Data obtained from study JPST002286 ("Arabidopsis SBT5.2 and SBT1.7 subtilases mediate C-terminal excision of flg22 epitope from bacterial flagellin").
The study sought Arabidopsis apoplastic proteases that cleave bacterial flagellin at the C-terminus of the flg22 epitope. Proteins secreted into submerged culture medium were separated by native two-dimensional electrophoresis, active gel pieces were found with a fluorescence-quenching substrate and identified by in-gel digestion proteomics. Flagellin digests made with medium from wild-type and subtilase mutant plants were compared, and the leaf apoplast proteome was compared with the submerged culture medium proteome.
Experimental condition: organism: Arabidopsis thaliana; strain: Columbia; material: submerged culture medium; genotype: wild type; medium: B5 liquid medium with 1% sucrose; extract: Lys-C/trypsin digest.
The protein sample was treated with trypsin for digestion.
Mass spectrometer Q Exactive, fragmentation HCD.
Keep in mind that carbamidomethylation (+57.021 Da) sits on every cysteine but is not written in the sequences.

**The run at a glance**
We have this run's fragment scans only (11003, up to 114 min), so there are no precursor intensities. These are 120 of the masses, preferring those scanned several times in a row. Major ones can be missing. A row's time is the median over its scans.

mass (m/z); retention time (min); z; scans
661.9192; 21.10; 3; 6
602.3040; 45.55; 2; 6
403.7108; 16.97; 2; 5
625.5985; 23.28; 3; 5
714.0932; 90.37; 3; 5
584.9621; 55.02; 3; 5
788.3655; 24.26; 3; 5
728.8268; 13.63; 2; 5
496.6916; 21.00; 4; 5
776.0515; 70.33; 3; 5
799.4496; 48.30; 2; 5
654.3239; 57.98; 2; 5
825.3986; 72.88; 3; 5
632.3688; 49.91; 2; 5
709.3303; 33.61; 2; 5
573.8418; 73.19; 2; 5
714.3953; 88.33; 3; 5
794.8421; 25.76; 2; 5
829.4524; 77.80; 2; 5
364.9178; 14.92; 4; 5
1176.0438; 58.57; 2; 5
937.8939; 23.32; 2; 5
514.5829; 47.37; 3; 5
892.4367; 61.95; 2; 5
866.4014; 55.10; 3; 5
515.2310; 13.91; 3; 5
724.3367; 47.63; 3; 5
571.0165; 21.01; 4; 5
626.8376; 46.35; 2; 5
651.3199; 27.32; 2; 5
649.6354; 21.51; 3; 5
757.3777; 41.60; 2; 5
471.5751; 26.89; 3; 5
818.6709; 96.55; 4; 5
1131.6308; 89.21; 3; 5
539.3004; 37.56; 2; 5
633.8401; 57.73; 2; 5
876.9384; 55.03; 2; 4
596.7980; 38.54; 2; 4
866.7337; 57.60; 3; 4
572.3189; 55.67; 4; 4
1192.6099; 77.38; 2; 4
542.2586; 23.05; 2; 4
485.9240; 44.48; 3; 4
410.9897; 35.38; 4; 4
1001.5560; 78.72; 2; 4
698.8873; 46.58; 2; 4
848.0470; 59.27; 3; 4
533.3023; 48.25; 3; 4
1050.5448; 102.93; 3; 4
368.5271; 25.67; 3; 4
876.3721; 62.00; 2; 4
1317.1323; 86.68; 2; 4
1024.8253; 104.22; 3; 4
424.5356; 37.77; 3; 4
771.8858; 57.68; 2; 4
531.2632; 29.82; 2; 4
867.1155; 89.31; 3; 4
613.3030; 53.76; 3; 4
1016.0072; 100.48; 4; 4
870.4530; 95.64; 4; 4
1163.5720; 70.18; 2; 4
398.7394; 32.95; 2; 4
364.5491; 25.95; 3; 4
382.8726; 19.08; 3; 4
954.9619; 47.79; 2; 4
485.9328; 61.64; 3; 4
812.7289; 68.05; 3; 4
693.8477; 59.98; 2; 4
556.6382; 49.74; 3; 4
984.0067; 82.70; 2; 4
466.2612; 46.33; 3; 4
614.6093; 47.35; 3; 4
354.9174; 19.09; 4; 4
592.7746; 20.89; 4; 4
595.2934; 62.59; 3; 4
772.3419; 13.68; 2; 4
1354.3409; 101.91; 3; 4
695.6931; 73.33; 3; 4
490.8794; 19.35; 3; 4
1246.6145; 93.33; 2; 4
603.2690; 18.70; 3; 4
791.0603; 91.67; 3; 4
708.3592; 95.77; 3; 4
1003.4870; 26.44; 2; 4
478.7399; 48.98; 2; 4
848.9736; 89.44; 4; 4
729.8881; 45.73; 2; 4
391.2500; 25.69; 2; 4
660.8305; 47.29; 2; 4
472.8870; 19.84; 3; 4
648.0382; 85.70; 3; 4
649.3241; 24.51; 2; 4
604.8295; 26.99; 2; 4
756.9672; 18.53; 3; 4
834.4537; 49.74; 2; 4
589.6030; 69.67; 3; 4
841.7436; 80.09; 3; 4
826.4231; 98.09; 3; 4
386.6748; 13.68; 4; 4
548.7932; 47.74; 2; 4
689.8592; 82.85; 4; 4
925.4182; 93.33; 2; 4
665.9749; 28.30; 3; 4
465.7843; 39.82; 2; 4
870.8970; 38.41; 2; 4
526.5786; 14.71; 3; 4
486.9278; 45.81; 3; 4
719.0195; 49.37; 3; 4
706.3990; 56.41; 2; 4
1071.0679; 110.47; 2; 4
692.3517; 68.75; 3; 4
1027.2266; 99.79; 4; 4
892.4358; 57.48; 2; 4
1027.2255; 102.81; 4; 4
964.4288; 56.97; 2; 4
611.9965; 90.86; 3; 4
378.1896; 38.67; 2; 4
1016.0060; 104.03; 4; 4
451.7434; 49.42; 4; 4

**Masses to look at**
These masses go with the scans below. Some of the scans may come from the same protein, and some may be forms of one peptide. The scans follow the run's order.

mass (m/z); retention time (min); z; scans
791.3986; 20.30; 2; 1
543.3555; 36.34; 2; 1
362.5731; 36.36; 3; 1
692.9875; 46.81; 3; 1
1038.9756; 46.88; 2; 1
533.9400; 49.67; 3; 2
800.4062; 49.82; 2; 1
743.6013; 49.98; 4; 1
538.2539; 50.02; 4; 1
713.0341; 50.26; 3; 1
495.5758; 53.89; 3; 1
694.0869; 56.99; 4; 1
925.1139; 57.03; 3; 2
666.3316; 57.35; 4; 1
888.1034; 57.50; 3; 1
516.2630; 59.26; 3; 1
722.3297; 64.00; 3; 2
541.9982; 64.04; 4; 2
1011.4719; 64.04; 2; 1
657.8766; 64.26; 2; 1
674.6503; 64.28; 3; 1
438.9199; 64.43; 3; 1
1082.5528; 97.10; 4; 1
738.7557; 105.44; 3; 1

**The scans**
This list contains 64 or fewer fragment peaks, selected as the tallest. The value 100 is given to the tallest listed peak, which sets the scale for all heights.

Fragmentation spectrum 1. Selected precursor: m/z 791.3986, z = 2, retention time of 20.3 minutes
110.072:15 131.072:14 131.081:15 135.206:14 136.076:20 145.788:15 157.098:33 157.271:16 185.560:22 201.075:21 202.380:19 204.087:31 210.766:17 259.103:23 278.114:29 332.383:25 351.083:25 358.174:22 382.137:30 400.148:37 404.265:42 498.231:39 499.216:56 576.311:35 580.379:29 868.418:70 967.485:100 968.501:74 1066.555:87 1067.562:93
Ions assigned:
* 131.081 = a2
* 136.076 = Imm-Y
* 259.103 = internal-SGN
* 358.174 = internal-SGNV
* 400.148 = b5-NH3
* 404.265 = y3
* 498.231 = b6-H2O
* 499.216 = b6-NH3
* 576.311 = y5
* 868.418 = y7
* 967.485 = y8
* 1066.555 = y9
* 1067.562 = y9 iso1
Top candidate: SASGNVVVYEGDRTK (0.90)
Source protein: Protein disulfide isomerase-like 1-1 (PDIL1-1, Q9XI01, Arabidopsis thaliana) (or a close relative)

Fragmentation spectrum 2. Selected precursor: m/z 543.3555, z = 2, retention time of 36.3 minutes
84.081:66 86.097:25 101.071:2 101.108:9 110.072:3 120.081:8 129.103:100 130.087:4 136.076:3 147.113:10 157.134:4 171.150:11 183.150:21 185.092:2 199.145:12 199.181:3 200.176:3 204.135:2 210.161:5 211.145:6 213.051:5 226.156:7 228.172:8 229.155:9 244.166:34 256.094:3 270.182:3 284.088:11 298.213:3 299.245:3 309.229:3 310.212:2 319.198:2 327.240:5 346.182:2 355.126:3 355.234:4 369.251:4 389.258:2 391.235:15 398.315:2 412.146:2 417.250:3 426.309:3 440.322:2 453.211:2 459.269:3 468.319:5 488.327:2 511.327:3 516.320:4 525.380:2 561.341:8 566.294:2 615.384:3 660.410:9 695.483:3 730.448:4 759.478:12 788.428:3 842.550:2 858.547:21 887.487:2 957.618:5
Ions assigned:
* 84.081 = Imm-K-NH3
* 86.097 = Imm-L/I
* 101.108 = a1
* 120.081 = Imm-F
* 129.103 = y1-H2O
* 130.087 = y1-NH3
* 147.113 = y1
* 200.176 = a2
* 210.161 = b2-H2O
* 211.145 = b2-NH3
* 226.156 = y2-H2O
* 228.172 = b2
* 244.166 = y2
* 270.182 = internal-VGI
* 298.213 = internal-VVV
* 299.245 = a3
* 309.229 = b3-H2O
* 310.212 = b3-NH3
* 327.240 = b3
* 355.234 = internal-VVVG
* 369.251 = internal-VVGI
* 391.235 = y3
* 398.315 = a4
* 417.250 = internal-VGIF
* 426.309 = b4
* 525.380 = b5
* 561.341 = y5
* 660.410 = y6
* 695.483 = b7
* 759.478 = y7
* 842.550 = b8
* 858.547 = y8
* 957.618 = y9
Top candidate: KVVVVGIFPK (0.99)
Source protein: Protein disulfide isomerase-like 1-1 (PDIL1-1, Q9XI01, Arabidopsis thaliana)

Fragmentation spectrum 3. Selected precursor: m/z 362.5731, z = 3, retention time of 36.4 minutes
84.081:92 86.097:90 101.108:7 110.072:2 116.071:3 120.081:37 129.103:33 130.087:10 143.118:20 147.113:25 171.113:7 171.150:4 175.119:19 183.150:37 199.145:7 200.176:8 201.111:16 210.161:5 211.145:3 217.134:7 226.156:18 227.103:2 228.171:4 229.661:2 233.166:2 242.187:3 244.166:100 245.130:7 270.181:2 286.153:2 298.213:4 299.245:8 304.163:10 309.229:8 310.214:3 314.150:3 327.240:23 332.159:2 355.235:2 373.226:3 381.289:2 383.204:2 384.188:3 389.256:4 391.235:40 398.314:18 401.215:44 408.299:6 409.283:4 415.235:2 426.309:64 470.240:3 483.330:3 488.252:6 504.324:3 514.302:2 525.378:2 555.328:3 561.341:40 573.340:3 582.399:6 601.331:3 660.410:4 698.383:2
Same neutral mass as scan 2, in a different charge state and at about the same time. The peaks in common include scan 2's b3, b4, b5, y1, y2, y3, y5 and y6.
Ions assigned:
* 84.081 = Imm-K-NH3
* 86.097 = Imm-L/I
* 101.108 = a1
* 120.081 = Imm-F
* 129.103 = y1-H2O
* 130.087 = y1-NH3
* 143.118 = internal-GI-CO
* 147.113 = y1
* 171.113 = internal-GI
* 171.150 = internal-VV-CO
* 199.145 = internal-VV
* 200.176 = a2
* 210.161 = b2-H2O
* 211.145 = b2-NH3
* 217.134 = internal-FP-CO
* 226.156 = y2-H2O
* 228.171 = b2
* 244.166 = y2
* 245.130 = internal-FP
* 270.181 = internal-VGI
* 298.213 = internal-VVV
* 299.245 = a3
* 309.229 = b3-H2O
* 310.214 = b3-NH3
* 327.240 = b3
* 355.235 = internal-VVVG
* 373.226 = y3-H2O
* 391.235 = y3
* 398.314 = a4
* 408.299 = b4-H2O
* 409.283 = b4-NH3
* 415.235 = internal-GIFP
* 426.309 = b4
* 504.324 = y4
* 525.378 = b5
* 561.341 = y5
* 582.399 = b6
* 660.410 = y6
Top candidate: KVVVVGIFPK (0.99)
Source protein: Protein disulfide isomerase-like 1-1 (PDIL1-1, Q9XI01, Arabidopsis thaliana)
Probable co-eluting peptide: IKFPSLPER [z=3] - y1 175.119, b2 242.187, y2 304.163, b3 389.256, y3 401.215, y4 514.302, b5 573.340, y5 601.331, y6 698.383

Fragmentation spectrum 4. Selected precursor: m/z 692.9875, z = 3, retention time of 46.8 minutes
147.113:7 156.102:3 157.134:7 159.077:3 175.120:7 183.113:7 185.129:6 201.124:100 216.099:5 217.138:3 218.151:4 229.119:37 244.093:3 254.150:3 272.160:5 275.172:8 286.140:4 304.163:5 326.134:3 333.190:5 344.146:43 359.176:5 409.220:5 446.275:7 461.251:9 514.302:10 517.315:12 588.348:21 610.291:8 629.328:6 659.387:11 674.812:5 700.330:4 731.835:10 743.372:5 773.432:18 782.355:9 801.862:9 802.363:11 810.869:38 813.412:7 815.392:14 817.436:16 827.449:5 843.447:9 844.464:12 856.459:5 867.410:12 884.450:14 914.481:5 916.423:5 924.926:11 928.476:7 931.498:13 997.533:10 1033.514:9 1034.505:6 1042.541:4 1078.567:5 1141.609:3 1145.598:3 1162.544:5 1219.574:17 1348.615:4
Ions assigned:
* 147.113 = y1
* 159.077 = internal-GT
* 201.124 = a2
* 216.099 = internal-TN
* 218.151 = y2
* 229.119 = b2
* 244.093 = internal-NE
* 254.150 = internal-LGT-H2O
* 272.160 = internal-LGT
* 275.172 = y3
* 286.140 = internal-DLG
* 326.134 = b3-H2O
* 344.146 = b3
* 409.220 = y7²⁺
* 461.251 = y4
* 610.291 = y11²⁺
* 674.812 = y12²⁺
* 731.835 = y13²⁺
* 782.355 = y14²⁺
* 801.862 = y15-H2O²⁺
* 802.363 = y15-NH3²⁺
* 810.869 = y15²⁺
* 817.436 = y7
* 867.410 = y16²⁺
* 924.926 = y17²⁺
* 1033.514 = y9
* 1162.544 = y10
* 1219.574 = y11
* 1348.615 = y12
Top candidate: DLDLGTNEGETDAREWGAK (0.99)
Source protein: Monolignol oxidoreductase AtBBE-like 15 (MEE23, O64743, Arabidopsis thaliana)
Probable co-eluting peptide: ALAGQKDEALFSANAAALASR [z=3] - y1 175.120, b2 185.129, y3 333.190, y4 446.275, y6 588.348, y7 659.387, y8 773.432, b8 813.412, y9 844.464, b9 884.450, y10 931.498, b10 997.533, y11 1078.567

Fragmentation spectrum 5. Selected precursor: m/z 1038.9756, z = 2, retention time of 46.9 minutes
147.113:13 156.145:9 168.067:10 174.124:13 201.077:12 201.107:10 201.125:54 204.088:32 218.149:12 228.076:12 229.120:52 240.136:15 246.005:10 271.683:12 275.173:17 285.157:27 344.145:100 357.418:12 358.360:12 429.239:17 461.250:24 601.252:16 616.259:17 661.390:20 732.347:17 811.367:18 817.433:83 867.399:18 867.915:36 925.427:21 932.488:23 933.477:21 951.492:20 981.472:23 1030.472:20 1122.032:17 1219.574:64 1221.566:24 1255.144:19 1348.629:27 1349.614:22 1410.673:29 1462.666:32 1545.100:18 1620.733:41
The same neutral mass as scan 4, in a different charge state and at about the same time. The peaks in common include that scan's y1, y2, y3, y4, y7, y11, y12 and y16²⁺.
Ions assigned:
* 147.113 = y1
* 201.125 = a2
* 218.149 = y2
* 229.120 = b2
* 275.173 = y3
* 344.145 = b3
* 461.250 = y4
* 817.433 = y7
* 867.399 = y16²⁺
* 981.472 = y18²⁺
* 1030.472 = prec-NH3²⁺
* 1219.574 = y11
* 1348.629 = y12
* 1462.666 = y13
* 1620.733 = y15
Top candidate: DLDLGTNEGETDAREWGAK (0.99)
Source protein: Monolignol oxidoreductase AtBBE-like 15 (MEE23, O64743, Arabidopsis thaliana)

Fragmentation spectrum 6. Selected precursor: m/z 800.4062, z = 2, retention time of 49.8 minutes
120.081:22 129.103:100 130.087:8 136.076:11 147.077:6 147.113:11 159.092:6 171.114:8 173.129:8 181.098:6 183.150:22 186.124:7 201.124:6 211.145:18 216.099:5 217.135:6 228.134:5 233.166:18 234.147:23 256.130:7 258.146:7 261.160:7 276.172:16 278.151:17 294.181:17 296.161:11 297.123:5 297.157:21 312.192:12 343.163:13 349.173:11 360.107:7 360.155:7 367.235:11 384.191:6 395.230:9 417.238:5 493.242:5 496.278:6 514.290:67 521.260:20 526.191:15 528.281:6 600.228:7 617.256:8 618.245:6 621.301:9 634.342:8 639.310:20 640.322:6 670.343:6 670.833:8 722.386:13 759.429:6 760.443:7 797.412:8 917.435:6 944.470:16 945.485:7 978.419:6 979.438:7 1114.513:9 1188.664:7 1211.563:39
Ions assigned:
* 120.081 = Imm-F
* 129.103 = y1-H2O
* 130.087 = y1-NH3
* 147.113 = y1
* 233.166 = a2
* 234.147 = y2
* 261.160 = b2
* 349.173 = y3
* 670.343 = y11²⁺
* 1114.513 = y9
* 1211.563 = y10
Top candidate: LFKPFDEQFVDSK (0.99)
Source protein: Protein disulfide isomerase-like 1-1 (PDIL1-1, Q9XI01, Arabidopsis thaliana)

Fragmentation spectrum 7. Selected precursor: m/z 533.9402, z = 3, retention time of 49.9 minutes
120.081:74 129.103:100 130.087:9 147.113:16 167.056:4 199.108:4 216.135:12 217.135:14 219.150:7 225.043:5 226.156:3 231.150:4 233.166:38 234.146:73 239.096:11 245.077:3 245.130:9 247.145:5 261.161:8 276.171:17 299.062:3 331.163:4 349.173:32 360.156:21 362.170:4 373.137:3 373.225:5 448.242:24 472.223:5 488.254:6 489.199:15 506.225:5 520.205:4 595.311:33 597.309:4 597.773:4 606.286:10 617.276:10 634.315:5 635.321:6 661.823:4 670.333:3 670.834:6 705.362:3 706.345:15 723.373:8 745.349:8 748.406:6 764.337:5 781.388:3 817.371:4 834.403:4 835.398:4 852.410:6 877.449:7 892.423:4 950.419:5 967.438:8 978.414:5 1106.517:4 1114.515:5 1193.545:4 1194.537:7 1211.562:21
The same neutral mass as scan 6, in a different charge state and at about the same time. The peaks in common include scan 6's b2, y1, y2, y3, y9, y10 and y11²⁺.
Ions assigned:
* 120.081 = Imm-F
* 129.103 = y1-H2O
* 130.087 = y1-NH3
* 147.113 = y1
* 216.135 = y2-H2O
* 217.135 = internal-PF-CO
* 219.150 = internal-FV-CO
* 226.156 = internal-KP
* 233.166 = a2
* 234.146 = y2
* 245.077 = internal-DE
* 245.130 = internal-PF
* 247.145 = internal-FV
* 261.161 = b2
* 276.171 = internal-FK
* 331.163 = y3-H2O
* 349.173 = y3
* 360.156 = internal-PFD
* 362.170 = internal-FVD
* 373.137 = internal-DEQ
* 373.225 = internal-FKP
* 448.242 = y4
* 488.254 = internal-KPFD
* 489.199 = internal-PFDE
* 520.205 = internal-FDEQ
* 595.311 = y5
* 597.773 = y10-NH3²⁺
* 606.286 = y10²⁺
* 661.823 = y11-NH3²⁺
* 670.333 = y11²⁺
* 705.362 = y6-H2O
* 706.345 = y6-NH3
* 723.373 = y6
* 748.406 = b6
* 834.403 = y7-H2O
* 852.410 = y7
* 877.449 = b7
* 950.419 = y8-NH3
* 967.438 = y8
* 1114.515 = y9
* 1193.545 = y10-H2O
* 1194.537 = y10-NH3
* 1211.562 = y10
Top candidate: LFKPFDEQFVDSK (0.99)
Source protein: Protein disulfide isomerase-like 1-1 (PDIL1-1, Q9XI01, Arabidopsis thaliana)

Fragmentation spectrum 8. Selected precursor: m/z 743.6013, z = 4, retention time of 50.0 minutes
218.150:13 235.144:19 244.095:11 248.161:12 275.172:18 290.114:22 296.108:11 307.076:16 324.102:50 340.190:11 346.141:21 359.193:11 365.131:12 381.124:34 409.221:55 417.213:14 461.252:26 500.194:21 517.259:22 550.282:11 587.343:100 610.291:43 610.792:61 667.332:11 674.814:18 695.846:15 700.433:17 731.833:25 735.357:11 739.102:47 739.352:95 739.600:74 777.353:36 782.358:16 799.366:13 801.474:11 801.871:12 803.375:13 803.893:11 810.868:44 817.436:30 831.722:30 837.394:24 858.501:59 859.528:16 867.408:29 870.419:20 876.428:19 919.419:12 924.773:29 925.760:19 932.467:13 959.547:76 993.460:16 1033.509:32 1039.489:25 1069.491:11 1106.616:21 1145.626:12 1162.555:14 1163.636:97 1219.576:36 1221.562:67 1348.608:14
Against scan 4, this peptide measures about 894.44 Da heavier. The peaks in common include that scan's y11, y11²⁺, y12, y12²⁺, y13²⁺, y14²⁺, y15²⁺ and y16²⁺.
Ions assigned:
* 218.150 = y2
* 244.095 = internal-NE
* 275.172 = y3
* 346.141 = b3-NH3
* 409.221 = y7²⁺
* 461.252 = y4
* 517.259 = y9²⁺
* 610.291 = y11²⁺
* 610.792 = b10-H2O²⁺
* 667.332 = b11-H2O²⁺
* 674.814 = y12²⁺
* 695.846 = b12-H2O²⁺
* 731.833 = y13²⁺
* 739.102 = prec-H2O⁴⁺
* 739.352 = b6
* 782.358 = y14²⁺
* 801.871 = y15-H2O²⁺
* 810.868 = y15²⁺
* 817.436 = y7
* 837.394 = y22³⁺
* 867.408 = y16²⁺
* 870.419 = y23³⁺
* 924.773 = y24³⁺
* 932.467 = y8
* 1033.509 = y9
* 1162.555 = y10
* 1219.576 = y11
* 1221.562 = b10-NH3
* 1348.608 = y12
Top candidate: QAYVNYRDLDLGTNEGETDAREWGAK (0.99)
Source protein: Monolignol oxidoreductase AtBBE-like 15 (MEE23, O64743, Arabidopsis thaliana)

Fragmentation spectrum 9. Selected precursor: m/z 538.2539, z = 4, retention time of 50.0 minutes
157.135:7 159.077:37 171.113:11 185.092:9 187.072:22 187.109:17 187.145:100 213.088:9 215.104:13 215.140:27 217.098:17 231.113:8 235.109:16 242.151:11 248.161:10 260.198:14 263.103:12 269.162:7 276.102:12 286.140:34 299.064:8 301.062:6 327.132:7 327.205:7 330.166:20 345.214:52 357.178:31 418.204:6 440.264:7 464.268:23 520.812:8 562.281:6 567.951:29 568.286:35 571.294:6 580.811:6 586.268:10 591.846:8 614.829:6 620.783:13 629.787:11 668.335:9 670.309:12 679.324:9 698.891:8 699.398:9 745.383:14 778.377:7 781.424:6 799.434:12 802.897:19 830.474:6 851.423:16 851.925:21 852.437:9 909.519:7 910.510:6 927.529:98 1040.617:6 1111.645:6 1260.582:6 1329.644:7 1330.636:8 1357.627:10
Ions assigned:
* 159.077 = a2
* 187.072 = b2
* 248.161 = y2
* 327.132 = internal-PDN
* 327.205 = y3-H2O
* 345.214 = y3
* 567.951 = y14³⁺
* 568.286 = y14³⁺ iso1
* 614.829 = y10²⁺
* 745.383 = y12²⁺
* 802.897 = y13²⁺
* 851.423 = y14²⁺
* 851.925 = y14²⁺ iso1
Top candidate: GEFDPDNFFRHEQSVPTK (0.90)
Source protein: Monolignol oxidoreductase AtBBE-like 15 (MEE23, O64743, Arabidopsis thaliana)

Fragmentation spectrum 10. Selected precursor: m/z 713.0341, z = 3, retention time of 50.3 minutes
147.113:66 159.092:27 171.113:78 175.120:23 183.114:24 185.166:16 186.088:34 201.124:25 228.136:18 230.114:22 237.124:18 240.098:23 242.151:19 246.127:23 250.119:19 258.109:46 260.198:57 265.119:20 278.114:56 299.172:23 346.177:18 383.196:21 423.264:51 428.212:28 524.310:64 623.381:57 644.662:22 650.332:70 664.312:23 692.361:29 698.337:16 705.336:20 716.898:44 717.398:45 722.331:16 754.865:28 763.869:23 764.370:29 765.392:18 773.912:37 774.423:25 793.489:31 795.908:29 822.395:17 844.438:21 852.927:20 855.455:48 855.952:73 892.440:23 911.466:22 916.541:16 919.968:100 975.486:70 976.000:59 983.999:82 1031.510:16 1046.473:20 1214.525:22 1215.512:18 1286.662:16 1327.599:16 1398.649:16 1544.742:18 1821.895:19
Ions assigned:
* 147.113 = y1
* 171.113 = b2
* 183.114 = internal-VT-H2O
* 201.124 = internal-VT
* 228.136 = internal-VQ
* 230.114 = internal-QE-CO
* 237.124 = internal-TY-CO
* 240.098 = internal-QE-H2O
* 250.119 = internal-YN-CO
* 258.109 = internal-QE
* 260.198 = y2
* 265.119 = internal-TY
* 278.114 = internal-YN
* 299.172 = b3
* 423.264 = y3
* 428.212 = b4
* 524.310 = y4
* 623.381 = y5
* 664.312 = b12-NH3²⁺
* 716.898 = y13²⁺
* 717.398 = y13²⁺ iso1
* 765.392 = y14-NH3²⁺
* 773.912 = y14²⁺
* 793.489 = y7
* 855.455 = y15²⁺
* 855.952 = y15²⁺ iso1
* 911.466 = y16-NH3²⁺
* 919.968 = y16²⁺
* 975.486 = y17-NH3²⁺
* 983.999 = y17²⁺
* 1327.599 = b12-NH3
* 1821.895 = y16-NH3
Top candidate: AVQEYNGPREAEGIVTYLK (0.99)
Source protein: Protein disulfide isomerase-like 1-1 (PDIL1-1, Q9XI01, Arabidopsis thaliana)

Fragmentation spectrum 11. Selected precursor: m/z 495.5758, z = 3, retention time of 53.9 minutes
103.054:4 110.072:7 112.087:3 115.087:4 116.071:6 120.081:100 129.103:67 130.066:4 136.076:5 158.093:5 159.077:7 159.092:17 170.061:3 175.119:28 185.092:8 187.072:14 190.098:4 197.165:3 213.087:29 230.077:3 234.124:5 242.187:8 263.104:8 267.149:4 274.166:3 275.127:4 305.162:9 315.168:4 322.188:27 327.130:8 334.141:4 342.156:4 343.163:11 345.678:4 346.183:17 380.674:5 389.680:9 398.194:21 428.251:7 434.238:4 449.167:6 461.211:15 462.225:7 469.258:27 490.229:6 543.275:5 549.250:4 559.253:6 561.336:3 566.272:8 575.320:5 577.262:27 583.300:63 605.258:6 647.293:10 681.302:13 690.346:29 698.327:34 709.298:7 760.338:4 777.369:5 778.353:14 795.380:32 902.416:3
Ions assigned:
* 112.087 = Imm-R-NH3
* 120.081 = Imm-F
* 158.093 = y1-NH3
* 159.077 = internal-GE-CO
* 175.119 = y1
* 185.092 = internal-DP-CO
* 187.072 = internal-GE
* 213.087 = internal-DP
* 230.077 = internal-DN
* 242.187 = b2
* 263.104 = internal-FD
* 305.162 = y2-NH3
* 315.168 = internal-KGE
* 322.188 = y2
* 327.130 = internal-PDN
* 334.141 = internal-GEF
* 345.678 = b6²⁺
* 389.680 = y6-NH3²⁺
* 398.194 = y6²⁺
* 428.251 = b4
* 449.167 = internal-GEFD
* 469.258 = y3
* 566.272 = y4-NH3
* 575.320 = b5
* 583.300 = y4
* 647.293 = b11-NH3²⁺
* 681.302 = y5-NH3
* 690.346 = b6
* 698.327 = y5
* 777.369 = y6-H2O
* 778.353 = y6-NH3
* 795.380 = y6
Top candidate: IKGEFDPDNFFR (0.98)
Source protein: Monolignol oxidoreductase AtBBE-like 15 (MEE23, O64743, Arabidopsis thaliana)

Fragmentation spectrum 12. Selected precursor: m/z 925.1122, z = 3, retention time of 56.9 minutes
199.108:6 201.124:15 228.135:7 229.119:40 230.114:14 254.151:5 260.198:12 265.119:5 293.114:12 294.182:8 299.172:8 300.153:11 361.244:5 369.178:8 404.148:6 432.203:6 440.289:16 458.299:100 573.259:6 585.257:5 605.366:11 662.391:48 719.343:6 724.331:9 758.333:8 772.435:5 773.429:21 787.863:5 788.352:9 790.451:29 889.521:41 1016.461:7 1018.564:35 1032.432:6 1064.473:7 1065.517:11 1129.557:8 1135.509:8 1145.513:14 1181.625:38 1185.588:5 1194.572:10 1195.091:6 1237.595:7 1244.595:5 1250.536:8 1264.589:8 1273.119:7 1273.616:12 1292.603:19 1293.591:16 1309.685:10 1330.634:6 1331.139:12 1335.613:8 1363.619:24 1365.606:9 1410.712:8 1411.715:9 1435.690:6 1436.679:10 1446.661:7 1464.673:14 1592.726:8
Ions assigned:
* 199.108 = internal-PT
* 201.124 = a2
* 228.135 = internal-VQ
* 229.119 = b2
* 230.114 = internal-TQ
* 260.198 = y2
* 265.119 = internal-YE-CO
* 293.114 = internal-YE
* 294.182 = y5-H2O²⁺
* 300.153 = b3
* 361.244 = y3
* 369.178 = b4-H2O
* 440.289 = y4-H2O
* 458.299 = y4
* 573.259 = b10²⁺
* 605.366 = y5
* 662.391 = y6
* 724.331 = b13-NH3²⁺
* 772.435 = y7-H2O
* 773.429 = y7-NH3
* 787.863 = b14-H2O²⁺
* 788.352 = b14-NH3²⁺
* 790.451 = y7
* 889.521 = y8
* 1016.461 = b9
* 1018.564 = y9
* 1129.557 = y19²⁺
* 1145.513 = b10
* 1181.625 = y10
* 1237.595 = y21²⁺
* 1273.119 = y22²⁺
* 1273.616 = y22²⁺ iso1
* 1309.685 = y11
* 1330.634 = y23²⁺
* 1331.139 = y23²⁺ iso1
* 1363.619 = b12
* 1436.679 = a13
* 1446.661 = b13-H2O
* 1464.673 = b13
* 1592.726 = b14
Top candidate: IDASEETNREFATQYEVQGFPTIK (0.99)
Source protein: Protein disulfide isomerase-like 1-1 (PDIL1-1, Q9XI01, Arabidopsis thaliana)

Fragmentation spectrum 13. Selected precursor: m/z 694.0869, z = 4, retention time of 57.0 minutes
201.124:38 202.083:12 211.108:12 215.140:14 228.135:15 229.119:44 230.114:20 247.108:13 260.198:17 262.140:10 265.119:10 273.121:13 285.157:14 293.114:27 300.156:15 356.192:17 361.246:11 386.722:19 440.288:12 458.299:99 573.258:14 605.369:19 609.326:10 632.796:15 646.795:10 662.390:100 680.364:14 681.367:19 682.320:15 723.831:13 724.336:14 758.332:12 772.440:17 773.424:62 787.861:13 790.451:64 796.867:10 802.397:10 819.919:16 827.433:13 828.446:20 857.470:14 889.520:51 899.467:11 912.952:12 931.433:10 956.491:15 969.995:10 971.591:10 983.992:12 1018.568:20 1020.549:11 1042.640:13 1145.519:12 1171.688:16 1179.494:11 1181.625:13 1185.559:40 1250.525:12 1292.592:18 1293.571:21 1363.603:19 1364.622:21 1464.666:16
Same neutral mass as scan 12, at another charge and at about the same time. The peaks in common include that scan's y3, y4, y5, y6, y7, y8, y9 and y10.
Ions assigned:
* 201.124 = a2
* 211.108 = b2-H2O
* 215.140 = internal-TI
* 228.135 = internal-VQ
* 229.119 = b2
* 230.114 = internal-TQ
* 260.198 = y2
* 265.119 = internal-YE-CO
* 285.157 = internal-VQG
* 293.114 = internal-YE
* 300.156 = b3
* 361.246 = y3
* 386.722 = y7-H2O²⁺
* 440.288 = y4-H2O
* 458.299 = y4
* 573.258 = b10²⁺
* 605.369 = y5
* 646.795 = b11²⁺
* 662.390 = y6
* 682.320 = b12²⁺
* 723.831 = b13-H2O²⁺
* 724.336 = b13-H2O²⁺ iso1
* 772.440 = y7-H2O
* 773.424 = y7-NH3
* 787.861 = b14-H2O²⁺
* 790.451 = y7
* 796.867 = b14²⁺
* 889.520 = y8
* 1018.568 = y9
* 1145.519 = b10
* 1181.625 = y10
* 1185.559 = y20-NH3²⁺
* 1292.592 = b11
* 1363.603 = b12
* 1464.666 = b13
Top candidate: IDASEETNREFATQYEVQGFPTIK (0.99)
Source protein: Protein disulfide isomerase-like 1-1 (PDIL1-1, Q9XI01, Arabidopsis thaliana)

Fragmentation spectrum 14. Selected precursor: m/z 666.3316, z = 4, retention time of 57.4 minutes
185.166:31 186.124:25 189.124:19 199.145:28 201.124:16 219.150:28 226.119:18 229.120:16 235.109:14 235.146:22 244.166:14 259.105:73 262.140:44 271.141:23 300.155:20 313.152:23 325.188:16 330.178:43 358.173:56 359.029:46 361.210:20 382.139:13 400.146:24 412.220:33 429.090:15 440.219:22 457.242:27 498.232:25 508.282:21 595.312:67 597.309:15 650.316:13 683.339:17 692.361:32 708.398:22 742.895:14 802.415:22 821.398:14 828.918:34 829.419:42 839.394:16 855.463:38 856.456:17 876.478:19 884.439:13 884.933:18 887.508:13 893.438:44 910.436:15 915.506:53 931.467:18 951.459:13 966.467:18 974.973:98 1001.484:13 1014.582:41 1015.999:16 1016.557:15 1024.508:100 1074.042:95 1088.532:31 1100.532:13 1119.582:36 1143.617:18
Ions assigned:
* 199.145 = internal-VV
* 201.124 = internal-IS
* 235.109 = internal-SF
* 259.105 = internal-SGN
* 262.140 = y2
* 271.141 = internal-GNV
* 358.173 = internal-SGNV
* 361.210 = y3
* 400.146 = b5-NH3
* 498.232 = b6-H2O
* 508.282 = y4
* 595.312 = y5
* 597.309 = b7-H2O
* 650.316 = y16³⁺
* 683.339 = y17³⁺
* 708.398 = y6
* 742.895 = y12²⁺
* 828.918 = y14²⁺
* 829.419 = y14²⁺ iso1
* 855.463 = y7
* 884.439 = y15-H2O²⁺
* 884.933 = y15-NH3²⁺
* 893.438 = y15²⁺
* 966.467 = y16-NH3²⁺
* 974.973 = y16²⁺
* 1015.999 = y17-NH3²⁺
* 1024.508 = y17²⁺
* 1074.042 = y18²⁺
Top candidate: SASGNVVVYEGDRTKEDFISFVDK (0.99)
Source protein: Protein disulfide isomerase-like 1-1 (PDIL1-1, Q9XI01, Arabidopsis thaliana)

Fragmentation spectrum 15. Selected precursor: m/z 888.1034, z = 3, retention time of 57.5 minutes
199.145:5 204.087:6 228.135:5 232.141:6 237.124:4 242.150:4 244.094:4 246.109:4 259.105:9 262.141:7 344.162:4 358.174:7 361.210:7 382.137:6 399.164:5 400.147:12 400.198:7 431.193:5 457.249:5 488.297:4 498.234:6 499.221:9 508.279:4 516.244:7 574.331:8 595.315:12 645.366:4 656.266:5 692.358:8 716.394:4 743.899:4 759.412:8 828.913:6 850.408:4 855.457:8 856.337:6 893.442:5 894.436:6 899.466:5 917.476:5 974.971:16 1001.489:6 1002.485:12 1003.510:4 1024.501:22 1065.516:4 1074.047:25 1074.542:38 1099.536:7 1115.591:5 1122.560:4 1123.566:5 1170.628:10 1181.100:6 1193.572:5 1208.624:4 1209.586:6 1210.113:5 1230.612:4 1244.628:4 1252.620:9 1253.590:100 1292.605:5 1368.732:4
Same neutral mass as scan 14, in a different charge state and at about the same time. Recurring here: that scan's y4, y5, y7, y14²⁺, y15²⁺, y16²⁺, y17²⁺ and y18²⁺.
Ions assigned:
* 246.109 = b3
* 259.105 = internal-SGN
* 262.141 = y2
* 358.174 = internal-SGNV
* 361.210 = y3
* 399.164 = b5-H2O
* 400.147 = b5-NH3
* 498.234 = b6-H2O
* 499.221 = b6-NH3
* 508.279 = y4
* 516.244 = b6
* 595.315 = y5
* 828.913 = y14²⁺
* 855.457 = y7
* 893.442 = y15²⁺
* 974.971 = y16²⁺
* 1024.501 = y17²⁺
* 1065.516 = y18-NH3²⁺
* 1074.047 = y18²⁺
* 1074.542 = y18²⁺ iso1
* 1099.536 = y9
* 1123.566 = y19²⁺
* 1252.620 = y22²⁺
Top candidate: SASGNVVVYEGDRTKEDFISFVDK (0.99)
Source protein: Protein disulfide isomerase-like 1-1 (PDIL1-1, Q9XI01, Arabidopsis thaliana)

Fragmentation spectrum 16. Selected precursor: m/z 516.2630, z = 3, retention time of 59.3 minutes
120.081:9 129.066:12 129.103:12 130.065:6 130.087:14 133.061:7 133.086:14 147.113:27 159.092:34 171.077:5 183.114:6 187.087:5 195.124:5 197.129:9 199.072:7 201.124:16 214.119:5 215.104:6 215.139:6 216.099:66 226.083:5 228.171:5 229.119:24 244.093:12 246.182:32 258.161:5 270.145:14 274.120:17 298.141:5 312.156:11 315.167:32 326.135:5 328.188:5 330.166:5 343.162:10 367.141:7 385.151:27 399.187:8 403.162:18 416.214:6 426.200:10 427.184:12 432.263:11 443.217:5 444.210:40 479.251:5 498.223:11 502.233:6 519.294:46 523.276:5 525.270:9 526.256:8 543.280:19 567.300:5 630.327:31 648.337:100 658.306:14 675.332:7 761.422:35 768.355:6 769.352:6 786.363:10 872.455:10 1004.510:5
Ions assigned:
* 129.103 = y1-H2O
* 130.087 = y1-NH3
* 147.113 = y1
* 159.092 = Imm-W
* 199.072 = b2-NH3
* 201.124 = internal-VE-CO
* 214.119 = internal-NV
* 215.104 = internal-VD
* 216.099 = b2
* 228.171 = y2-H2O
* 229.119 = internal-VE
* 244.093 = internal-DQ
* 246.182 = y2
* 274.120 = internal-SW
* 298.141 = b3-NH3
* 312.156 = internal-IES-H2O
* 315.167 = b3
* 328.188 = internal-VEV
* 330.166 = internal-IES
* 343.162 = internal-NVE
* 385.151 = internal-ESW-H2O
* 403.162 = internal-ESW
* 416.214 = a4
* 426.200 = b4-H2O
* 427.184 = b4-NH3
* 432.263 = y3
* 443.217 = internal-VEVD
* 444.210 = b4
* 502.233 = internal-ESWV
* 519.294 = y4
* 525.270 = b5-H2O
* 526.256 = b5-NH3
* 543.280 = b5
* 630.327 = y5-H2O
* 648.337 = y5
* 658.306 = b6
* 761.422 = y6
* 768.355 = b7-H2O
* 786.363 = b7
* 872.455 = y7-NH3
* 1004.510 = y8
Top candidate: TNVEVDQIESWVK (0.99)
Source protein: Protein disulfide isomerase-like 1-1 (PDIL1-1, Q9XI01, Arabidopsis thaliana)

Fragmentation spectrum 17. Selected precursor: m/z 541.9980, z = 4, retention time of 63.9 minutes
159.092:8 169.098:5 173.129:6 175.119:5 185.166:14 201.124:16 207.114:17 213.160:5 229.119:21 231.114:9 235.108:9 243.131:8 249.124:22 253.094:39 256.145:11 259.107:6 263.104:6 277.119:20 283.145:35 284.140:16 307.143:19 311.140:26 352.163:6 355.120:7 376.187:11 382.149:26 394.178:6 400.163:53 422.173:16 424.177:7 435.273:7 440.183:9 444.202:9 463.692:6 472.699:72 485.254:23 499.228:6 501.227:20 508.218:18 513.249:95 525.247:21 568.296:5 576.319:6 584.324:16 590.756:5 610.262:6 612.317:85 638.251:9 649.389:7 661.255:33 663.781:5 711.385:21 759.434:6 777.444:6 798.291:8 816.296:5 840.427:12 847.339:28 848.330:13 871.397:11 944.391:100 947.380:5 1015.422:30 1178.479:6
Ions assigned:
* 159.092 = Imm-W
* 169.098 = internal-AP
* 185.166 = internal-IV-CO
* 201.124 = internal-VE-CO
* 207.114 = internal-YA-CO
* 213.160 = internal-IV
* 229.119 = internal-VE
* 235.108 = internal-YA
* 249.124 = internal-EF-CO
* 253.094 = b2
* 256.145 = internal-PW-CO
* 259.107 = internal-EF-H2O
* 263.104 = internal-DF
* 277.119 = internal-EF
* 283.145 = internal-FY-CO
* 284.140 = internal-PW
* 307.143 = y2
* 311.140 = internal-FY
* 355.120 = internal-CGH
* 376.187 = internal-DFI
* 382.149 = b3-H2O
* 400.163 = b3
* 422.173 = internal-EFY-H2O
* 424.177 = y6²⁺
* 440.183 = internal-EFY
* 444.202 = y3
* 472.699 = y7²⁺
* 485.254 = a4
* 501.227 = y4
* 508.218 = y8²⁺
* 513.249 = b4
* 584.324 = a5
* 612.317 = b5
* 638.251 = internal-PWCGH
* 661.255 = y5
* 711.385 = b6
* 840.427 = b7
* 847.339 = y6
* 944.391 = y7
* 1015.422 = y8
Top candidate: HDFIVVEFYAPWCGHCK (0.99)
Source protein: Protein disulfide isomerase-like 1-1 (PDIL1-1, Q9XI01, Arabidopsis thaliana)

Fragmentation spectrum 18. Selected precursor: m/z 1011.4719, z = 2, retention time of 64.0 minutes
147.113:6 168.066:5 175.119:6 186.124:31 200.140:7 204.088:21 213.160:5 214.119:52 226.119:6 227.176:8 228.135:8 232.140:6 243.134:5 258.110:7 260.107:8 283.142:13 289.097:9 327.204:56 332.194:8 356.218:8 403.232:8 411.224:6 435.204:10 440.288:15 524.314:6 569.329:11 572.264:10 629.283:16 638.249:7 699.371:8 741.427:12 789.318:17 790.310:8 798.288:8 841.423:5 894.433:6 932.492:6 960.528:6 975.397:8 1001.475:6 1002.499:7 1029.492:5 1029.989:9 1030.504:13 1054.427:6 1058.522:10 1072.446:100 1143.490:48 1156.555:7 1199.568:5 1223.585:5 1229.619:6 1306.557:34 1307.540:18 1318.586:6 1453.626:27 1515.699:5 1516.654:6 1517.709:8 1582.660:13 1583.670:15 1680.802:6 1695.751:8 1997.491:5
Ions assigned:
* 147.113 = y1
* 186.124 = a2
* 213.160 = internal-VL
* 214.119 = b2
* 227.176 = internal-LL
* 243.134 = internal-LE
* 289.097 = internal-CQ
* 327.204 = b3
* 356.218 = internal-LLE
* 435.204 = y3
* 440.288 = b4
* 569.329 = b5
* 572.264 = y4
* 629.283 = y5
* 638.249 = internal-PWCGH
* 699.371 = b6-NH3
* 789.318 = y6
* 798.288 = internal-PWCGHC
* 932.492 = b8-H2O
* 975.397 = y7
* 1072.446 = y8
* 1143.490 = y9
* 1306.557 = y10
* 1453.626 = y11
* 1582.660 = y12
* 1583.670 = y12 iso1
* 1695.751 = y13
Top candidate: NVLLEFYAPWCGHCQK (0.50); alternatively NVLIEFYAPWCGHCQK (0.50)
Source protein: Protein disulfide isomerase-like 1-1 (PDIL1-1, Q9XI01, Arabidopsis thaliana) (or a close relative)

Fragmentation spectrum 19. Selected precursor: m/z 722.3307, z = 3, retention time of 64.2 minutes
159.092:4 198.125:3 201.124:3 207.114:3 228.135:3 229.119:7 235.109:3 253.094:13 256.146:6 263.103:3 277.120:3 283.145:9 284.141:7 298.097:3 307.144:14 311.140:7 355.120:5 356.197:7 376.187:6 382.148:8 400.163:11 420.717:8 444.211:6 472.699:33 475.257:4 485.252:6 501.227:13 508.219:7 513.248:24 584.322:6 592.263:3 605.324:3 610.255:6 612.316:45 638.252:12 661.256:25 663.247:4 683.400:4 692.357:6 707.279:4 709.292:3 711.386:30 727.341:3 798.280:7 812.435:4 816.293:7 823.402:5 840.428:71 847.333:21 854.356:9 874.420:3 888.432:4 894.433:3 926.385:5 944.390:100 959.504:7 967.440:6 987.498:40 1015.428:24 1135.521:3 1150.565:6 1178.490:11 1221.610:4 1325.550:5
The same neutral mass as scan 17, at another charge and at about the same time. Shared peaks include that scan's y2, y4, y5, y6, y7, y7²⁺, y8 and y8²⁺.
Ions assigned:
* 159.092 = Imm-W
* 201.124 = internal-VE-CO
* 207.114 = internal-YA-CO
* 229.119 = internal-VE
* 235.109 = internal-YA
* 253.094 = b2
* 256.146 = internal-PW-CO
* 263.103 = internal-DF
* 277.120 = internal-EF
* 283.145 = internal-FY-CO
* 284.141 = internal-PW
* 298.097 = internal-HC
* 307.144 = y2
* 311.140 = internal-FY
* 355.120 = internal-CGH
* 356.197 = b6²⁺
* 382.148 = b3-H2O
* 400.163 = b3
* 420.717 = b7²⁺
* 472.699 = y7²⁺
* 475.257 = internal-DFIV
* 485.252 = b8-H2O²⁺
* 501.227 = y4
* 508.219 = y8²⁺
* 513.248 = b4
* 584.322 = a5
* 612.316 = b5
* 638.252 = internal-PWCGH
* 661.256 = y5
* 711.386 = b6
* 798.280 = internal-PWCGHC
* 812.435 = a7
* 840.428 = b7
* 847.333 = y6
* 874.420 = y14-H2O²⁺
* 944.390 = y7
* 959.504 = a8
* 987.498 = b8
* 1015.428 = y8
* 1150.565 = b9
* 1178.490 = y9
* 1221.610 = b10
* 1325.550 = y10
Top candidate: HDFIVVEFYAPWCGHCK (0.99)
Source protein: Protein disulfide isomerase-like 1-1 (PDIL1-1, Q9XI01, Arabidopsis thaliana)
Probable co-eluting peptide: EAFMLFDTDGDGK [z=2] - y4 376.187, y6 592.263, y8 854.356, y9 967.440

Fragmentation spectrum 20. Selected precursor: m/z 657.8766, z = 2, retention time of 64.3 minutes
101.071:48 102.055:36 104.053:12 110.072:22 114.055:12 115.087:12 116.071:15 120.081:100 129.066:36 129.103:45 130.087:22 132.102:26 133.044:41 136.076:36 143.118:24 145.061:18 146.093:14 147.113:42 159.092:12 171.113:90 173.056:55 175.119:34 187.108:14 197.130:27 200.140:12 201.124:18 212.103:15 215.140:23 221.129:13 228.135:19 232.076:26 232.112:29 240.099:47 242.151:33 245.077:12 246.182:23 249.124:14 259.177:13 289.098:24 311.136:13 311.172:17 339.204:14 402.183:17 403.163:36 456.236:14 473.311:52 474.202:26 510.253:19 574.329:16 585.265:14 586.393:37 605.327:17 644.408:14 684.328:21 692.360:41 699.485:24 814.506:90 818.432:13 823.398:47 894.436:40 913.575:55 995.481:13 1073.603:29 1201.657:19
Ions assigned:
* 129.103 = y1-H2O
* 130.087 = y1-NH3
* 133.044 = Imm-C(cam)
* 143.118 = a2
* 147.113 = y1
* 171.113 = b2
* 228.135 = internal-LGG
* 242.151 = b3
* 246.182 = y2
* 289.098 = internal-GAC
* 402.183 = b4
* 473.311 = y5
* 586.393 = y6
* 699.485 = y7
* 814.506 = y8
* 913.575 = y9
* 1073.603 = y10
* 1201.657 = y12
Top candidate: LGACVDLLGGLVK (0.99)
Source protein: Bifunctional inhibitor/plant lipid transfer protein/seed storage helical domain-containing protein (AN1_LOCUS7698, A0A654ESF6, Arabidopsis thaliana)

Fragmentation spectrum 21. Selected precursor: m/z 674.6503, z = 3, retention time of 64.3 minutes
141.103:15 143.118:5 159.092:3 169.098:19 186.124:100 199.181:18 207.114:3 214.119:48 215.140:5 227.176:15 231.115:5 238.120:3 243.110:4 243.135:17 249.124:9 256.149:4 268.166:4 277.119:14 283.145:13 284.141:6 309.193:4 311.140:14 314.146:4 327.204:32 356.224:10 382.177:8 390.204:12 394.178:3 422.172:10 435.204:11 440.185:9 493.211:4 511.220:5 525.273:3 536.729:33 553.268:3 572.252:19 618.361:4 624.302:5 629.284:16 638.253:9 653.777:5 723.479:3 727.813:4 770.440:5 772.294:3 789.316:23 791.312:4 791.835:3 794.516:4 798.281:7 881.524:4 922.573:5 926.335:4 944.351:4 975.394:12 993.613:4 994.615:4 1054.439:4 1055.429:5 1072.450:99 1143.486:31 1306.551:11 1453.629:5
Ions assigned:
* 141.103 = internal-AP-CO
* 159.092 = Imm-W
* 169.098 = internal-AP
* 186.124 = a2
* 199.181 = internal-LL-CO
* 214.119 = b2
* 215.140 = internal-LE-CO
* 227.176 = internal-LL
* 243.135 = internal-LE
* 249.124 = internal-EF-CO
* 277.119 = internal-EF
* 283.145 = internal-FY-CO
* 284.141 = internal-PW
* 309.193 = b3-H2O
* 311.140 = internal-FY
* 327.204 = b3
* 382.177 = internal-FYA
* 390.204 = internal-LEF
* 422.172 = internal-EFY-H2O
* 435.204 = y3
* 440.185 = internal-EFY
* 511.220 = internal-EFYA
* 536.729 = y8²⁺
* 553.268 = internal-LEFY
* 629.284 = y5
* 638.253 = internal-PWCGH
* 653.777 = y10²⁺
* 772.294 = y6-NH3
* 789.316 = y6
* 791.835 = y12²⁺
* 798.281 = internal-PWCGHC
* 975.394 = y7
* 1055.429 = y8-NH3
* 1072.450 = y8
* 1143.486 = y9
* 1306.551 = y10
* 1453.629 = y11
Top candidate: NVLLEFYAPWCGHCQK (0.50); alternatively NVLIEFYAPWCGHCQK (0.50)
Source protein: Protein disulfide isomerase-like 1-1 (PDIL1-1, Q9XI01, Arabidopsis thaliana) (or a close relative)

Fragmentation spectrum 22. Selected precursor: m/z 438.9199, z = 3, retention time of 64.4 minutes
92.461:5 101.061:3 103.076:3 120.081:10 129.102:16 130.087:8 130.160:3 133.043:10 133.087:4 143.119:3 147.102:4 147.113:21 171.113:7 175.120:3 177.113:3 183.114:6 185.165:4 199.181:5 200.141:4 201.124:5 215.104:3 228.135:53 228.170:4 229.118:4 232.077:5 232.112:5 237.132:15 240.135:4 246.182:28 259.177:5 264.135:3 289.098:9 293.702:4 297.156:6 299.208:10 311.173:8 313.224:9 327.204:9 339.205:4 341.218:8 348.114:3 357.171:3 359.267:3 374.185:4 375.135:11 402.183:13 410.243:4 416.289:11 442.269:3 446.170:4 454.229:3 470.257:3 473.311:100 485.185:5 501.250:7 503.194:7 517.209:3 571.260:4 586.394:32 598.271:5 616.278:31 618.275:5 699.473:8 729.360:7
Same neutral mass as scan 20, in a different charge state and at about the same time. Shared peaks include that scan's b2, b4, y1, y2, y5, y6 and y7.
Ions assigned:
* 129.102 = y1-H2O
* 130.087 = y1-NH3
* 133.043 = Imm-C(cam)
* 143.119 = a2
* 147.113 = y1
* 171.113 = b2
* 201.124 = internal-DL-CO
* 215.104 = internal-VD
* 228.135 = internal-LGG
* 228.170 = y2-H2O
* 229.118 = internal-DL
* 232.077 = internal-AC
* 246.182 = y2
* 289.098 = internal-GAC
* 293.702 = y6²⁺
* 327.204 = internal-GGLV
* 341.218 = internal-LLGG
* 359.267 = y3
* 374.185 = a4
* 375.135 = internal-CVD
* 402.183 = b4
* 416.289 = y4
* 446.170 = internal-ACVD
* 473.311 = y5
* 501.250 = b5
* 586.394 = y6
* 598.271 = b6-H2O
* 616.278 = b6
* 699.473 = y7
* 729.360 = b7
Top candidate: LGACVDLLGGLVK (0.99)
Source protein: Bifunctional inhibitor/plant lipid transfer protein/seed storage helical domain-containing protein (AN1_LOCUS7698, A0A654ESF6, Arabidopsis thaliana)

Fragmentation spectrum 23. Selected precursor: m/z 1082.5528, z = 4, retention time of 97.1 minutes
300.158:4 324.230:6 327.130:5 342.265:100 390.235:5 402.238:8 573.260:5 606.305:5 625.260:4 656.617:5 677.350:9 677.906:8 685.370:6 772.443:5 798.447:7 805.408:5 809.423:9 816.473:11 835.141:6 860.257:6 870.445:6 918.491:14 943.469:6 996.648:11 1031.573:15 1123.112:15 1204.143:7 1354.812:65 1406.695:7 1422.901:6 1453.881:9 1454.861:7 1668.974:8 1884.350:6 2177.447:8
Ions assigned:
* 300.158 = internal-GLE
* 324.230 = internal-PLI
* 390.235 = y3
* 573.260 = b6-NH3
* 677.350 = y6
* 677.906 = y12²⁺
* 685.370 = b7-H2O
* 798.447 = b8-H2O
* 805.408 = y7
* 816.473 = b8
* 918.491 = y8
* 1031.573 = y9
* 1204.143 = y21²⁺
* 1354.812 = y12
* 1453.881 = y13
* 1668.974 = y15
Top candidate: GQGLSFLLGDAENSQGAFQYFGLEESQVPLIIIQTADDKK (0.90)
Source protein: Protein disulfide isomerase-like 1-1 (PDIL1-1, Q9XI01, Arabidopsis thaliana)

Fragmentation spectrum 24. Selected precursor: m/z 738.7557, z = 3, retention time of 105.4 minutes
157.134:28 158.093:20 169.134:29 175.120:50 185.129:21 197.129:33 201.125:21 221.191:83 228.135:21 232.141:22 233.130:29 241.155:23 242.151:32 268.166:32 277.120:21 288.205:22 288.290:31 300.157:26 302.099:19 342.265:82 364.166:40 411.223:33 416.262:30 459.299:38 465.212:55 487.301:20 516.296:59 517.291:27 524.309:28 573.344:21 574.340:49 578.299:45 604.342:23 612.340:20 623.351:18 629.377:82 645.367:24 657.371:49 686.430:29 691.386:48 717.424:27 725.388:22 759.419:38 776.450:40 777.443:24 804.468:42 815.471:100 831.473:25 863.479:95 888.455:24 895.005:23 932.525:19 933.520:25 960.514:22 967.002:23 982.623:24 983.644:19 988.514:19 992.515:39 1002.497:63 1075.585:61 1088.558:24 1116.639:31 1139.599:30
Ions assigned:
* 157.134 = a2
* 185.129 = b2
* 300.157 = b3
* 364.166 = y3
* 465.212 = y4
* 578.299 = y5
* 691.386 = y6
* 804.468 = y7
* 932.525 = y8
* 1116.639 = y10
Top candidate: ALDLNLYVPVALQLLLTCGK (0.90)
Source protein: Bifunctional inhibitor/plant lipid transfer protein/seed storage helical domain-containing protein (AN1_LOCUS7698, A0A654ESF6, Arabidopsis thaliana)

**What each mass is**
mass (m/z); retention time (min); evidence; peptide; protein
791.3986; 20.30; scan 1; SASGNVVVYEGDRTK; PDIL1-1 (or a close relative)
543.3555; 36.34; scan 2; KVVVVGIFPK; PDIL1-1
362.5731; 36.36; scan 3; KVVVVGIFPK; PDIL1-1
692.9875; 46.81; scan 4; DLDLGTNEGETDAREWGAK; MEE23
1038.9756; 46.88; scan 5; DLDLGTNEGETDAREWGAK; MEE23
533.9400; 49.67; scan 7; LFKPFDEQFVDSK; PDIL1-1
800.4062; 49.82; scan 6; LFKPFDEQFVDSK; PDIL1-1
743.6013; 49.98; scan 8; QAYVNYRDLDLGTNEGETDAREWGAK; MEE23
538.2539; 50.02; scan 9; GEFDPDNFFRHEQSVPTK; MEE23
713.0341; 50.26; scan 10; AVQEYNGPREAEGIVTYLK; PDIL1-1
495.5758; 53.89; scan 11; IKGEFDPDNFFR; MEE23
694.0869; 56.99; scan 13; IDASEETNREFATQYEVQGFPTIK; PDIL1-1
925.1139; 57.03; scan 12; IDASEETNREFATQYEVQGFPTIK; PDIL1-1
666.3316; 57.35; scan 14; SASGNVVVYEGDRTKEDFISFVDK; PDIL1-1
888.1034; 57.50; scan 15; SASGNVVVYEGDRTKEDFISFVDK; PDIL1-1
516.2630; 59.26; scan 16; TNVEVDQIESWVK; PDIL1-1
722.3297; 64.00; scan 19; HDFIVVEFYAPWCGHCK; PDIL1-1
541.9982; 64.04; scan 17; HDFIVVEFYAPWCGHCK; PDIL1-1
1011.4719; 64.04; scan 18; NVLLEFYAPWCGHCQK (I or L uncertain); PDIL1-1 (or a close relative)
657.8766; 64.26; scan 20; LGACVDLLGGLVK; Bifunctional inhibitor/plant lipid transfer protein/seed storage helical domain-containing protein (A0A654ESF6)
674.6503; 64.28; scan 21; NVLLEFYAPWCGHCQK (I or L uncertain); PDIL1-1 (or a close relative)
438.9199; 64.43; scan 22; LGACVDLLGGLVK; Bifunctional inhibitor/plant lipid transfer protein/seed storage helical domain-containing protein (A0A654ESF6)
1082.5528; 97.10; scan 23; GQGLSFLLGDAENSQGAFQYFGLEESQVPLIIIQTADDKK; PDIL1-1
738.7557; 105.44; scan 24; ALDLNLYVPVALQLLLTCGK; Bifunctional inhibitor/plant lipid transfer protein/seed storage helical domain-containing protein (A0A654ESF6)

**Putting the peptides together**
- Scans 1, 2, 3, 6, 7, 10, 12, 13, 14, 15, 16, 17, 18, 19, 21 and 23: 10 peptides of Protein disulfide isomerase-like 1-1 (PDIL1-1, Q9XI01, Arabidopsis thaliana). These scans cover residues 47-63, 88-111, 119-137, 161-170, 215-227, 297-336, 340-352, 394-409 and 456-479 of its 501 residues. 2 of the peptides could also come from a close relative.
- Scans 4, 5, 8, 9 and 11: 4 peptides of Monolignol oxidoreductase AtBBE-like 15 (MEE23, O64743, Arabidopsis thaliana). These scans cover residues 474-499 and 511-530 of its 532 residues.
- Scans 20, 22 and 24: 2 peptides of Bifunctional inhibitor/plant lipid transfer protein/seed storage helical domain-containing protein (AN1_LOCUS7698, A0A654ESF6, Arabidopsis thaliana). These scans cover residues 215-227 and 262-281 of its 291 residues.